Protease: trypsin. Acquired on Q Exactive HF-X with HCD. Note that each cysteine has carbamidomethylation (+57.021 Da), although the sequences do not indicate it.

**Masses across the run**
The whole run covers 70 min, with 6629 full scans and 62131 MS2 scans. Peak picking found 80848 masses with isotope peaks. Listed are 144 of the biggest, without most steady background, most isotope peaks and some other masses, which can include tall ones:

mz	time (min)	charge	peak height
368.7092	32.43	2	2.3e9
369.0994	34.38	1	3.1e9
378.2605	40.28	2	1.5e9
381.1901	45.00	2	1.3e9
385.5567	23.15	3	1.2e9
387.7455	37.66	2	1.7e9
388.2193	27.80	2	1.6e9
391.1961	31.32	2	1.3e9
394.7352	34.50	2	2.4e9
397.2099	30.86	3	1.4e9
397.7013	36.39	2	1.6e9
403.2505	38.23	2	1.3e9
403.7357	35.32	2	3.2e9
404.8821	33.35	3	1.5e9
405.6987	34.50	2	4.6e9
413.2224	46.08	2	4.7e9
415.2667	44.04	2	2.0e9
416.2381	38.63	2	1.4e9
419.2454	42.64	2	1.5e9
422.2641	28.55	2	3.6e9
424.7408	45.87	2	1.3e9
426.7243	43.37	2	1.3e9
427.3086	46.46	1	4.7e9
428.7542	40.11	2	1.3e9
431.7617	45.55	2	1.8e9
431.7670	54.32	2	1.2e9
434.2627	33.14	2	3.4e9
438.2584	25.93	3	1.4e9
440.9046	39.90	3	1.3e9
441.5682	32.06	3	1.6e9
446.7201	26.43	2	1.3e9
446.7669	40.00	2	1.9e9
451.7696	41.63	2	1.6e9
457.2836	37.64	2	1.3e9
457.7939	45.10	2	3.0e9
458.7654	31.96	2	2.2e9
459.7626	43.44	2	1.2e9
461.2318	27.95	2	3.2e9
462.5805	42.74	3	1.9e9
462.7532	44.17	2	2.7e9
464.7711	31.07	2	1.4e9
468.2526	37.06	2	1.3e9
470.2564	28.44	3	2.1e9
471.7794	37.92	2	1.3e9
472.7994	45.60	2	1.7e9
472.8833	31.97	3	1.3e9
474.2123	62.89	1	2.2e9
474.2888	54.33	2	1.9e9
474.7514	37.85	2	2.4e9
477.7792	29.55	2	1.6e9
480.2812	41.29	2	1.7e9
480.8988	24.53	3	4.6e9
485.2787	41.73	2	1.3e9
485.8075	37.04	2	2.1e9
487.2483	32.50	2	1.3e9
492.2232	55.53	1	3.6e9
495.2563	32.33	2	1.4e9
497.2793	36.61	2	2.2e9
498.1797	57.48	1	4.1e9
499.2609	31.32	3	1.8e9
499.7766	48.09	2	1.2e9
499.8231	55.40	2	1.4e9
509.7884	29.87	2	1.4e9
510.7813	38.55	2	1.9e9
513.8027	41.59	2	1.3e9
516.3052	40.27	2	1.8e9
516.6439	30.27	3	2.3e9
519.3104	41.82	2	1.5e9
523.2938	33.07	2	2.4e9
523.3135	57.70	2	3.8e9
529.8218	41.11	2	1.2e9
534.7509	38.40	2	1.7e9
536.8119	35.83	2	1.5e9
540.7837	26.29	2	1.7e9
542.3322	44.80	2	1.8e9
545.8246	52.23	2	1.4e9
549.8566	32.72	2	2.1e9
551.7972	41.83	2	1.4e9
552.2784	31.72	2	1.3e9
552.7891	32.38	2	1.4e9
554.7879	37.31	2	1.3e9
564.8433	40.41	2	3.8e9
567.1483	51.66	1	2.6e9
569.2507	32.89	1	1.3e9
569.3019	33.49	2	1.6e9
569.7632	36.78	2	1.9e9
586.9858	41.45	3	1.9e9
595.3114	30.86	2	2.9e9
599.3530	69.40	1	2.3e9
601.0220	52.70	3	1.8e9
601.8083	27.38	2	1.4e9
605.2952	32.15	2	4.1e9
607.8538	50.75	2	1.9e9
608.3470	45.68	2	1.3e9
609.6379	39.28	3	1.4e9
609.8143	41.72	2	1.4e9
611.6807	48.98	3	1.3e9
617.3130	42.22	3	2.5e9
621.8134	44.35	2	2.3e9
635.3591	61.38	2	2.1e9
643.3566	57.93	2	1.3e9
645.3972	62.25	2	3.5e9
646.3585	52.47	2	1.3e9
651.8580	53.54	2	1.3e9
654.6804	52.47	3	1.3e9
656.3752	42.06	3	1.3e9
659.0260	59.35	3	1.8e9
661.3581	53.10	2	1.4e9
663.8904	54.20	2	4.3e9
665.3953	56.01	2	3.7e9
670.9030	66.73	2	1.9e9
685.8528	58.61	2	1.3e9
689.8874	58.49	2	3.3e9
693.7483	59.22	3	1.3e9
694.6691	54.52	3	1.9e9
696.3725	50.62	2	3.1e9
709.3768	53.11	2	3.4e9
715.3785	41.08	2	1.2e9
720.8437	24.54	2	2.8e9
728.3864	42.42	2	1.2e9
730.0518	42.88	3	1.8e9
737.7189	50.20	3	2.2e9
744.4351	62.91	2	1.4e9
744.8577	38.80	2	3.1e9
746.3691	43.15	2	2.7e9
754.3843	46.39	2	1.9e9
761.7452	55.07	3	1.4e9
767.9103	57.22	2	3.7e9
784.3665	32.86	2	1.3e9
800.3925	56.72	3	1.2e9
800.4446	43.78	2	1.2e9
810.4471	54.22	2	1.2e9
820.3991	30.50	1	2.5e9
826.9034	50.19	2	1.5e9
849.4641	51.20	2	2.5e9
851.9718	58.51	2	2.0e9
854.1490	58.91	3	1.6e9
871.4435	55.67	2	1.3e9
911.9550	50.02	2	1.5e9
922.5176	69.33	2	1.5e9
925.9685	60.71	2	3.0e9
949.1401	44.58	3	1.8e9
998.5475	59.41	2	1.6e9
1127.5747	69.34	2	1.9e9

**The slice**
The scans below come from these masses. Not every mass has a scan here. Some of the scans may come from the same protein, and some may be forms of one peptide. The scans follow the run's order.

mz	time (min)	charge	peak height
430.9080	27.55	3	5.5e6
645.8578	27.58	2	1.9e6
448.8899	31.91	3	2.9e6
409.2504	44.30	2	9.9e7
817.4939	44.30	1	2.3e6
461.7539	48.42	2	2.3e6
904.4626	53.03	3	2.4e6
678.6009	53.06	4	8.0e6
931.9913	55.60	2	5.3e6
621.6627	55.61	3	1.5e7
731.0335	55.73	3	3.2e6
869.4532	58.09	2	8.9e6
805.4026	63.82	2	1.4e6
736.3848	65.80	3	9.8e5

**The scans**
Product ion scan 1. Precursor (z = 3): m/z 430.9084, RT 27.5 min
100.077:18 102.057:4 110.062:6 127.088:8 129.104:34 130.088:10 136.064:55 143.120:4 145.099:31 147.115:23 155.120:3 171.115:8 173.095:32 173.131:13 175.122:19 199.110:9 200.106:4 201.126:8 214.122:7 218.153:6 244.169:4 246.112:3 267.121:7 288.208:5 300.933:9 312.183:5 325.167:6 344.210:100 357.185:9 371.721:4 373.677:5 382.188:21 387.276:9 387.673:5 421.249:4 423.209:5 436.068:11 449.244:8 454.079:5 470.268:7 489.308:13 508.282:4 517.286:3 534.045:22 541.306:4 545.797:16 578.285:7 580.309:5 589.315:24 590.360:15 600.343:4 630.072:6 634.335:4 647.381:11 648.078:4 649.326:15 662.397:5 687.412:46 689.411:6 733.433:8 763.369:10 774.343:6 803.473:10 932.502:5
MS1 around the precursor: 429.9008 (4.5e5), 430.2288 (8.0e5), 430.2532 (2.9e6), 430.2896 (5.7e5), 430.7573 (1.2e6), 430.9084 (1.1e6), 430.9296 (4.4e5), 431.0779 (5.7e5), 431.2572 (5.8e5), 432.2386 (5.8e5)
Fragment ions: immonium E = 102.057, y1-H2O = 129.104, y1-NH3 = 130.088, y1 = 147.115, a2 = 173.131, b2 = 201.126, y10-H2O++ = 508.282, y10++ = 517.286, y11++ = 545.797, y12-H2O++ = 580.309, y12++ = 589.315, y6 = 647.381, y8 = 803.473
Proposed peptides:
1. LSGTEGVSKDAVK (firm, 99%)

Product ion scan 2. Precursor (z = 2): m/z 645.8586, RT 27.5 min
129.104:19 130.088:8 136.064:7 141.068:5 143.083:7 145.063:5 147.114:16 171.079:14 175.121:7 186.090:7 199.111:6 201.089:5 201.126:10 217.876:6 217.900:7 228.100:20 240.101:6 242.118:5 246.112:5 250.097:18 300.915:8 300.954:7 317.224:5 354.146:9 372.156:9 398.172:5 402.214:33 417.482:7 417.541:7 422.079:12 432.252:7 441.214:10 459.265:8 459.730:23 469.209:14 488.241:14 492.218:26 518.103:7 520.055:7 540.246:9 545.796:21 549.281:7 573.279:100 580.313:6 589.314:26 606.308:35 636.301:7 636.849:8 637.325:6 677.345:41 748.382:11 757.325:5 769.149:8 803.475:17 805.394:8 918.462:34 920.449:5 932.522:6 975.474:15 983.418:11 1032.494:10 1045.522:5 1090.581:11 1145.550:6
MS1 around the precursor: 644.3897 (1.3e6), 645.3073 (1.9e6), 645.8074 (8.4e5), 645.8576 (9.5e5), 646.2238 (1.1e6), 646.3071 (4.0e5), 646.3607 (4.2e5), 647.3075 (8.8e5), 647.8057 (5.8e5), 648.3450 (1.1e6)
Same neutral mass as scan 1, at another charge and at about the same time. The peaks in common include that scan's b2, y1, y8, y11++ and y12++.
Fragment ions: y1-H2O = 129.104, y1-NH3 = 130.088, y1 = 147.114, b2 = 201.126, y3 = 317.224, y4 = 432.252, b5 = 488.241, y11++ = 545.796, y12-H2O++ = 580.313, y12++ = 589.314, p-H2O++ = 636.849, y8 = 803.475, y9 = 932.522, b11 = 1045.522, y11 = 1090.581
Proposed peptides:
1. LSGTEGVSKDAVK (firm, 99%)

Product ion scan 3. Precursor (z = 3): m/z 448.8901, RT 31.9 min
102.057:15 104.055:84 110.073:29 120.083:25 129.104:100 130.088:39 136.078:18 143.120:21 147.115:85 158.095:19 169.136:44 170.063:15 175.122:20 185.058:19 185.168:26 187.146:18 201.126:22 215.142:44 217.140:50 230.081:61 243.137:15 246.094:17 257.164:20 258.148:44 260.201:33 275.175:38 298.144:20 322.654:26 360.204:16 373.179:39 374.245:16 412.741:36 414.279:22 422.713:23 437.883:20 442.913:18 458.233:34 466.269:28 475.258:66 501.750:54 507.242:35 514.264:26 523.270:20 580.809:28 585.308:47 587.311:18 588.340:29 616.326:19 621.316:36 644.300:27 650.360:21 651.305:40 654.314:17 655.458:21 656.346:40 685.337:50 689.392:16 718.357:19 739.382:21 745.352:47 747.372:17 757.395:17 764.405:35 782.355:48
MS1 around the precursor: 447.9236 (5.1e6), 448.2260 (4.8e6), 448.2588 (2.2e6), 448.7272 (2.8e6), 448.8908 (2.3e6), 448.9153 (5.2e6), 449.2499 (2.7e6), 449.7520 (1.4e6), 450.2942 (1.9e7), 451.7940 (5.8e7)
Fragment ions: immonium H = 110.073, y1-NH3 = 158.095, y1 = 175.122, b2 = 230.081, int SAV = 258.148, y5++ = 322.654, y6++ = 373.179, y7++ = 422.713, y8++ = 458.233, y9++ = 501.750, y4 = 507.242, y5 = 644.300, y6 = 745.352
Proposed peptides:
1. DNISAVTHCATR (firm, 99%)
Likely co-fragmented peptide: LREDAATLAEQK (3+), giving y1 = 147.115, y2 = 275.175, y4 = 475.258, b5 = 585.308, y5 = 588.340, b6 = 656.346, y6 = 689.392, b7 = 757.395

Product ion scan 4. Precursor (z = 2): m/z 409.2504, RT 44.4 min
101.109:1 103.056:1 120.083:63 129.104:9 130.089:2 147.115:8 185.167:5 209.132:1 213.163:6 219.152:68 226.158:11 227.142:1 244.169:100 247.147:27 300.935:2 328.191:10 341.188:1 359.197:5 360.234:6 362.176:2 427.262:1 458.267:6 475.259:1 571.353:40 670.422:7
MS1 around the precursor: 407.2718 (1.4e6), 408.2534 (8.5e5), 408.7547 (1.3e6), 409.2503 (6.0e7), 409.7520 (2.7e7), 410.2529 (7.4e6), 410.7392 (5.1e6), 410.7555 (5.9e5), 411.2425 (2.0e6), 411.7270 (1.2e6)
Fragment ions: immonium K = 101.109, immonium F = 120.083, y1-H2O = 129.104, y1-NH3 = 130.089, y1 = 147.115, int VL-CO = 185.167, int VL = 213.163, a2 = 219.152, y2-H2O = 226.158, y2-NH3 = 227.142, y2 = 244.169, b2 = 247.147, int LVD = 328.191, y3-H2O = 341.188, y3 = 359.197, b3 = 360.234, int VLVD = 427.262, y4 = 458.267, y5 = 571.353, y6 = 670.422
Proposed peptides:
1. FVLVDPK (firm, 99%)

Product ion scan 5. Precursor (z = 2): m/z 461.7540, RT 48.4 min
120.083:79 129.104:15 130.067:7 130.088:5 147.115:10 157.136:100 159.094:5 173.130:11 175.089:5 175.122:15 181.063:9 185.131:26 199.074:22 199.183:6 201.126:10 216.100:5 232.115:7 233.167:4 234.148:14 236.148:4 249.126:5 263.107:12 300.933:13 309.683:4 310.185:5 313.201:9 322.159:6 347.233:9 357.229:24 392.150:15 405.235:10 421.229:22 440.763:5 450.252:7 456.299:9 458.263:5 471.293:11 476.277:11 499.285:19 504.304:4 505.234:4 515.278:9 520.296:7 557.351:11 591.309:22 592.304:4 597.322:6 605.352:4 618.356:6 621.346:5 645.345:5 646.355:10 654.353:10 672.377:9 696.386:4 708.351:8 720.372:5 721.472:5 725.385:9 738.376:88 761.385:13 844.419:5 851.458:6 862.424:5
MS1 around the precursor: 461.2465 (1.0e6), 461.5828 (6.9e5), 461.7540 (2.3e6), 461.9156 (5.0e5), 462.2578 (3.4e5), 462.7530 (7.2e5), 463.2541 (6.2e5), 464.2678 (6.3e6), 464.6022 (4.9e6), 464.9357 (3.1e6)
Fragment ions: immonium F = 120.083, y1-H2O = 129.104, y1-NH3 = 130.088, y1 = 147.115, a2 = 157.136, int LS-CO = 173.130, b2 = 185.131, int LS = 201.126, y2 = 234.148, int FD = 263.107, y3 = 347.233, int FDE = 392.150, y4-H2O = 458.263, y4 = 476.277, int LFDE = 505.234, y5 = 591.309, y6-H2O = 720.372, y6 = 738.376, y7 = 851.458
Proposed peptides:
1. ALFDELSK (firm, 99%)
Likely co-fragmented peptide: RVGWFDTVVM[Oxidation]R (3+), giving y1 = 175.122, b3 = 313.201, y2 = 322.159, y3 = 421.229, b4 = 499.285, y4 = 520.296, y5 = 621.346, b5 = 646.355, b6 = 761.385

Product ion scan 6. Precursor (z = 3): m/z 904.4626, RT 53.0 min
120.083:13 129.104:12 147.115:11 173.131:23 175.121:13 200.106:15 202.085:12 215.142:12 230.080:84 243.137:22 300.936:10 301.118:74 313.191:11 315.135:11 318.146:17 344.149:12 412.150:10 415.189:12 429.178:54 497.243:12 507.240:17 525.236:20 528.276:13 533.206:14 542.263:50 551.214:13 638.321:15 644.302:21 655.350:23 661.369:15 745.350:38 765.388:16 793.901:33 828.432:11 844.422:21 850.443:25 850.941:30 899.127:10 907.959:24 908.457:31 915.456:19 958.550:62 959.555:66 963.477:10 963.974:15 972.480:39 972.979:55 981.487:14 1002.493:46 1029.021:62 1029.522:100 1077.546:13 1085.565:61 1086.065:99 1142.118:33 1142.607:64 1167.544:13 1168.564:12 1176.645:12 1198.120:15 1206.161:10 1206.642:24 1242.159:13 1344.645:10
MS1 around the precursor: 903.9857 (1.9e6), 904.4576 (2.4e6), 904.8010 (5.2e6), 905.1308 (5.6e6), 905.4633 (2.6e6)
Compared with scan 3, the neutral mass is about 1366.72 Da heavier. Recurring here: that scan's y1, y4, y5 and y6.
Fragment ions: y1 = 175.121, int AQ = 200.106, a2 = 202.085, int LE-CO = 215.142, b2 = 230.080, int LE = 243.137, b3 = 301.118, int AQL = 313.191, int DAQ = 315.135, b4-NH3 = 412.150, int EDIG = 415.189, b4 = 429.178, y4 = 507.240, b5-NH3 = 525.236, b5 = 542.263, b6-NH3 = 638.321, y5 = 644.302, b6 = 655.350, y6 = 745.350, y14++ = 765.388, y15++ = 793.901, y7 = 844.422, y16++ = 850.443, y16++ isotope = 850.941, y17++ = 907.959, y17++ isotope = 908.457, y8 = 915.456, y18-H2O++ = 963.477, y18-H2O++ isotope = 963.974, y18++ = 972.480, y18++ isotope = 972.979, y9 = 1002.493, y19++ = 1029.021, y19++ isotope = 1029.522, y20++ = 1085.565, y20++ isotope = 1086.065, y12 = 1344.645
Proposed peptides:
1. NDAQLLLEDIGGKDNISAVTHCATR (firm, 99%)

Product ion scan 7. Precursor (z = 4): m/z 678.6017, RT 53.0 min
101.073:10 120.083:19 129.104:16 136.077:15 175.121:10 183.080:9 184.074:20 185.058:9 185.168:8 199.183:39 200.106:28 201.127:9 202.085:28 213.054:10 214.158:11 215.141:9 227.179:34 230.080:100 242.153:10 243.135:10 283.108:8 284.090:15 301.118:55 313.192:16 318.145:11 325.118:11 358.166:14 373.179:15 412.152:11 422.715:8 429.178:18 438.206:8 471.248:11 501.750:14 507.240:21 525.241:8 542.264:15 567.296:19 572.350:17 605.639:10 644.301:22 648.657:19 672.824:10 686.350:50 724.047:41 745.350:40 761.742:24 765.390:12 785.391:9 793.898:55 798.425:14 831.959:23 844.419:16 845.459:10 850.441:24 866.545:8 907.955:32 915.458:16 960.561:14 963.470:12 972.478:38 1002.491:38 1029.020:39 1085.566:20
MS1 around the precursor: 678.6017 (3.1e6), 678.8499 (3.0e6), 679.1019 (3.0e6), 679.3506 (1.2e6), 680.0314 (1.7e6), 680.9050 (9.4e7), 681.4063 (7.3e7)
Same neutral mass as scan 6, in a different charge state and at about the same time. Shared peaks include that scan's y9, y14++, y15++, y16++, y17++, y18++, y19++ and y20++.
Fragment ions: immonium Q = 101.073, y1 = 175.121, int LL-CO = 199.183, int AQ = 200.106, int IS = 201.127, a2 = 202.085, b2-NH3 = 213.054, int QL-CO = 214.158, int LE-CO = 215.141, int LL = 227.179, b2 = 230.080, int QL = 242.153, int LE = 243.135, b3-H2O = 283.108, b3-NH3 = 284.090, b3 = 301.118, int AQL = 313.192, int LED = 358.166, y6++ = 373.179, b4-NH3 = 412.152, y7++ = 422.715, b4 = 429.178, int LLED = 471.248, y9++ = 501.750, y4 = 507.240, b5-NH3 = 525.241, b5 = 542.264, y16+++ = 567.296, y17+++ = 605.639, y5 = 644.301, y18+++ = 648.657, y12++ = 672.824, y19+++ = 686.350, y20+++ = 724.047, y6 = 745.350, y21+++ = 761.742, y14++ = 765.390, y15-NH3++ = 785.391, y15++ = 793.898, y7 = 844.419, y16++ = 850.441, y17++ = 907.955, y8 = 915.458, y18-H2O++ = 963.470, y18++ = 972.478, y9 = 1002.491, y19++ = 1029.020, y20++ = 1085.566
Proposed peptides:
1. NDAQLLLEDIGGKDNISAVTHCATR (firm, 99%)

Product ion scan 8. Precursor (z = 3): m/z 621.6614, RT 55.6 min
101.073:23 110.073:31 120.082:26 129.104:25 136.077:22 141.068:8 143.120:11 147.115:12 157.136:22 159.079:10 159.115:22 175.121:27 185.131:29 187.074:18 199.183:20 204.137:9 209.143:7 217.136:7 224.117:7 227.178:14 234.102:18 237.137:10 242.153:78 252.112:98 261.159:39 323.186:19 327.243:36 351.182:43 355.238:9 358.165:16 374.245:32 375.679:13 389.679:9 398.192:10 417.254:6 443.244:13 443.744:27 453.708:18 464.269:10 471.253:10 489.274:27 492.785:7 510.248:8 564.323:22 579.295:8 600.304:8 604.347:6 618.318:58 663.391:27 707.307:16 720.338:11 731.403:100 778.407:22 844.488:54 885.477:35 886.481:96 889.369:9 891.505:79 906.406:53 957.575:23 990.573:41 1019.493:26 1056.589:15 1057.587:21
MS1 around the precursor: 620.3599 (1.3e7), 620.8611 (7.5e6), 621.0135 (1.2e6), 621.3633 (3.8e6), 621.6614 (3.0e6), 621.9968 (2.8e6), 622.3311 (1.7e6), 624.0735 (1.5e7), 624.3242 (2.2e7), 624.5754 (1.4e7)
Fragment ions: immonium Q = 101.073, y1-H2O = 129.104, immonium Y = 136.077, y1 = 147.115, a2 = 159.079, b2 = 187.074, y2 = 204.137, y3 = 261.159, int LED = 358.165, y4 = 374.245, b7++ = 389.679, b8++ = 453.708, int LLED = 471.253, y5 = 489.274, b9++ = 510.248, y6-H2O = 600.304, y6 = 618.318, b6 = 707.307, y7 = 731.403, y8 = 844.488, b8 = 906.406, y9 = 957.575, b9 = 1019.493
Proposed peptides:
1. ADYKNDAQLLLEDIGGK (firm, 99%)
Likely co-fragmented peptide: LAGLPEELLER (2+), giving y1 = 175.121, b2 = 185.131, b3 = 242.153, b4 = 355.238, y3 = 417.254, y7 = 885.477

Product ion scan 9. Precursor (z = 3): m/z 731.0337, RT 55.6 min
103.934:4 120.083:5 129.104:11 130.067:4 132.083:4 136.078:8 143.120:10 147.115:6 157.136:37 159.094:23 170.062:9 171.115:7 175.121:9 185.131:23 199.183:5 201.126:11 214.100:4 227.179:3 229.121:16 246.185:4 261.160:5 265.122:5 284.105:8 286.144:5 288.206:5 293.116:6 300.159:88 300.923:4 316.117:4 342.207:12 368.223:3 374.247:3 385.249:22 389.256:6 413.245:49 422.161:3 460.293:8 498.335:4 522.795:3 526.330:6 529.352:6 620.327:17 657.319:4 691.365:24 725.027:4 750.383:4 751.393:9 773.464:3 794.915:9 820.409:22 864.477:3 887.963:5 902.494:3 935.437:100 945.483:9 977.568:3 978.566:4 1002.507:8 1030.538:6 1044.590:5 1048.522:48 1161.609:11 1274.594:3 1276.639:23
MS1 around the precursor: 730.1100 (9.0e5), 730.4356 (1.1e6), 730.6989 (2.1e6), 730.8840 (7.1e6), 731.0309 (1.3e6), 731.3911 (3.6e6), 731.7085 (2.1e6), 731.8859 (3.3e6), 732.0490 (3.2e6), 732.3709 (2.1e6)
Fragment ions: y1-H2O = 129.104, y1 = 147.115, immonium W = 159.094, y2 = 246.185, b2-NH3 = 284.105, p-NH3+++ = 725.027, y13++ = 751.393, y7 = 773.464, y14++ = 794.915, y16++ = 887.963, y8 = 902.494, y17++ = 945.483, y18++ = 1002.507, y9 = 1030.538
Proposed peptides:
1. WNDSVSDEVKQEVDEALVK isolated at M+1 (good, 90%)

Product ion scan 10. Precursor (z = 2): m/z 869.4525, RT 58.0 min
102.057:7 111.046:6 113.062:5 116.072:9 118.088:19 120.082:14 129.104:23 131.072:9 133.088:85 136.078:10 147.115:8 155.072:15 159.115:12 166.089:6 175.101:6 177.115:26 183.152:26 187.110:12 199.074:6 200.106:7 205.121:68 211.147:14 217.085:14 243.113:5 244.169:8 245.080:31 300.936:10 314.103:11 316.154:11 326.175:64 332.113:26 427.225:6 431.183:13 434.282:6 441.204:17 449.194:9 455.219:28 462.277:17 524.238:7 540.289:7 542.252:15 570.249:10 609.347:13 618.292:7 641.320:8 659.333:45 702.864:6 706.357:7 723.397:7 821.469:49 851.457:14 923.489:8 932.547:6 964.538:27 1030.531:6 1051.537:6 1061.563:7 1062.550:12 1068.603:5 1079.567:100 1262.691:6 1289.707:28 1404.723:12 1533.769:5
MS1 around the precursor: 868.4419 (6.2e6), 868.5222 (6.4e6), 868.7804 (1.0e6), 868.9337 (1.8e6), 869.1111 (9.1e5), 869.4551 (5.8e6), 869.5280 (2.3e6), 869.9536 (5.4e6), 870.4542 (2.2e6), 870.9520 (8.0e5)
Fragment ions: immonium E = 102.057, y1 = 118.088, immonium F = 120.082, immonium Y = 136.078, int PI-CO = 183.152, y2-H2O = 187.110, int ES-H2O = 199.074, y2 = 205.121, int PI = 211.147, int ES = 217.085, int NQ = 243.113, int DE = 245.080, int DES-H2O = 314.103, y3-H2O = 316.154, int LDP = 326.175, int DES = 332.113, y4-H2O = 431.183, a4 = 434.282, int DPID = 441.204, y4 = 449.194, int PIDE = 455.219, b4 = 462.277, b9++ = 540.289, int PIDES = 542.252, b5 = 609.347, y6-H2O = 641.320, y6 = 659.333, b12++ = 702.864, b6-NH3 = 706.357, b6 = 723.397, b7 = 851.457, b8 = 964.538, b9-H2O = 1061.563, b9-NH3 = 1062.550, b9 = 1079.567, b11 = 1289.707, b12 = 1404.723, b13 = 1533.769
Proposed peptides:
1. KYGIFNQLDPIDESV (firm, 99%)

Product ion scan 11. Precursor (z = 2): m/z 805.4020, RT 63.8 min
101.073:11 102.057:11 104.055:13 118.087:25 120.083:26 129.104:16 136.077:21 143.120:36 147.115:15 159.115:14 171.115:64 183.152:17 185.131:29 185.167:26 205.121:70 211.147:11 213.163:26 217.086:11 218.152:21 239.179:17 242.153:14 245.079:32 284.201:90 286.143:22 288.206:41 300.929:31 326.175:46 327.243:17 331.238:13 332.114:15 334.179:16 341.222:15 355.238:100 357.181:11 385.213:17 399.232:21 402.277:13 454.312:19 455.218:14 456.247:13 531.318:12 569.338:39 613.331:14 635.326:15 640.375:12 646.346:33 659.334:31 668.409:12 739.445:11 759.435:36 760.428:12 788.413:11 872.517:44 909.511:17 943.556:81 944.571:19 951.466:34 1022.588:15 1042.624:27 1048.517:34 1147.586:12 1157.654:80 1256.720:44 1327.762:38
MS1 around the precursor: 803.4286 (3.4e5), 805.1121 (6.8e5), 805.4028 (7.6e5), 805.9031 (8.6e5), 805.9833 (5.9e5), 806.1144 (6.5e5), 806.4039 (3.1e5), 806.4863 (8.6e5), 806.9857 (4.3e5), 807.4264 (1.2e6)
Compared with scan 10, this peptide measures about 128.10 Da lighter. The peaks in common include scan 10's y1, y2 and y6. Moved by the same mass: scan 10's b4 to 334.179 (b3 here), b9 to 951.466 (b8 here).
Fragment ions: immonium Q = 101.073, immonium E = 102.057, y1 = 118.087, immonium F = 120.083, immonium Y = 136.077, y2 = 205.121, b3 = 334.179, y6 = 659.334, b8 = 951.466, b9 = 1048.517
Proposed peptides:
1. YGIFNQLDPIDESV (fair, 80%)
2. something unlisted (speculative, 20%)
Likely co-fragmented peptide: AVIAVDVAILDEAIAK (2+), giving y1 = 147.115, b2 = 171.115, y2 = 218.152, b3 = 284.201, y3 = 331.238, b4 = 355.238, y4 = 402.277, y5 = 531.318, b6 = 569.338, y6 = 646.346, b7 = 668.409, b8 = 739.445, y7 = 759.435, y8 = 872.517, y9 = 943.556, y10 = 1042.624, y11 = 1157.654, y12 = 1256.720, y13 = 1327.762

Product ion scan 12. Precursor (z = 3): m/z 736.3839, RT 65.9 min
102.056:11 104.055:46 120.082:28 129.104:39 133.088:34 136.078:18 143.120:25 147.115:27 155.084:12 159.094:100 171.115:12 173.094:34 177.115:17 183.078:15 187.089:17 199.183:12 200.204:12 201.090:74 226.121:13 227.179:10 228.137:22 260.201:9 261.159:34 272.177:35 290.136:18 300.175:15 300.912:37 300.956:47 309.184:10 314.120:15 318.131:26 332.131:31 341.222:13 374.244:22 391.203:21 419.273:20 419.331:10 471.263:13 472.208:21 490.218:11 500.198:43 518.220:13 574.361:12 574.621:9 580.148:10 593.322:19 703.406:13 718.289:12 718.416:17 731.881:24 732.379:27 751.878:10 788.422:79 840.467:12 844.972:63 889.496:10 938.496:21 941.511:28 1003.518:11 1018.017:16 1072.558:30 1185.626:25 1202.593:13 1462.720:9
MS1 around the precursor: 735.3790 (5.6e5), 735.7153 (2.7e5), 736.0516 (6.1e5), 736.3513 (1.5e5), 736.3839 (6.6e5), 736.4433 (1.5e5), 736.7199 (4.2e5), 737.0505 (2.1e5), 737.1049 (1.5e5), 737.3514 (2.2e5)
Fragment ions: a1 = 102.056, immonium M = 104.055, y1-H2O = 129.104, immonium Y = 136.078, y1 = 147.115, immonium W = 159.094, a2 = 173.094, b2-H2O = 183.078, int IL-CO = 199.183, b2 = 201.090, int IL = 227.179, int LN = 228.137, y2 = 261.159, int WI-CO = 272.177, int MW-CO = 290.136, int WI = 300.175, b3-H2O = 314.120, int MW = 318.131, b3 = 332.131, int ILN = 341.222, y3 = 374.244, int LNY = 391.203, y8++ = 471.263, a4 = 490.218, b4-H2O = 500.198, b4 = 518.220, y5 = 574.361, y10++ = 593.322, y6 = 703.406, y12++ = 731.881, y12++ isotope = 732.379, y13++ = 788.422, y7 = 840.467, y14++ = 844.972, y8 = 941.511, y16++ = 1003.518, y9 = 1072.558, y10 = 1185.626
Proposed peptides:
1. EAMWILNYLMTHETVLNK isolated at M+1 (firm, 99%)

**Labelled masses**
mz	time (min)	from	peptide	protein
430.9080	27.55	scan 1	LSGTEGVSKDAVK	treP
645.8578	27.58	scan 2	LSGTEGVSKDAVK	treP
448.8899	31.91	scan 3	DNISAVTHCATR	treP
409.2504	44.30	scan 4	FVLVDPK	treP
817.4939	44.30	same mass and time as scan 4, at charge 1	FVLVDPK	treP
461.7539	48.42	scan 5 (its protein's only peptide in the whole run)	ALFDELSK	UPF0302 protein RAK27_17530 (A0AAW9JUD8) (rests on one peptide)
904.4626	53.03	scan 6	NDAQLLLEDIGGKDNISAVTHCATR	treP
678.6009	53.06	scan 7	NDAQLLLEDIGGKDNISAVTHCATR	treP
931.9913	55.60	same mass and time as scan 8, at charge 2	ADYKNDAQLLLEDIGGK	treP
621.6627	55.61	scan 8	ADYKNDAQLLLEDIGGK	treP
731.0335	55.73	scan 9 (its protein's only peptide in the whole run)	WNDSVSDEVKQEVDEALVK isolated at M+1	UPF0302 protein RAK27_17530 (A0AAW9JUD8) (rests on one peptide)
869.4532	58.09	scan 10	KYGIFNQLDPIDESV	treP
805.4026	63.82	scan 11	YGIFNQLDPIDESV (uncertain)	treP, if the peptide is right
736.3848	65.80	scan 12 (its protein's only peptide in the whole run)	EAMWILNYLMTHETVLNK isolated at M+1	UPF0302 protein RAK27_17530 (A0AAW9JUD8) (rests on one peptide)

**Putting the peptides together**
- Scans 1, 2, 3, 4, 6, 7, 8 and 10: 6 peptides of PTS system trehalose-specific EIIBC component (treP, A0AAW9K8C0). These scans cover residues 2-30, 33-39, 80-92 and 466-480 of its 480 residues. Scan 11 may belong here too.
- Scans 5, 9 and 12: 3 peptides of UPF0302 protein RAK27_17530 (RAK27_17530, A0AAW9JUD8). These scans cover residues 27-44, 124-142 and 166-173 of its 185 residues.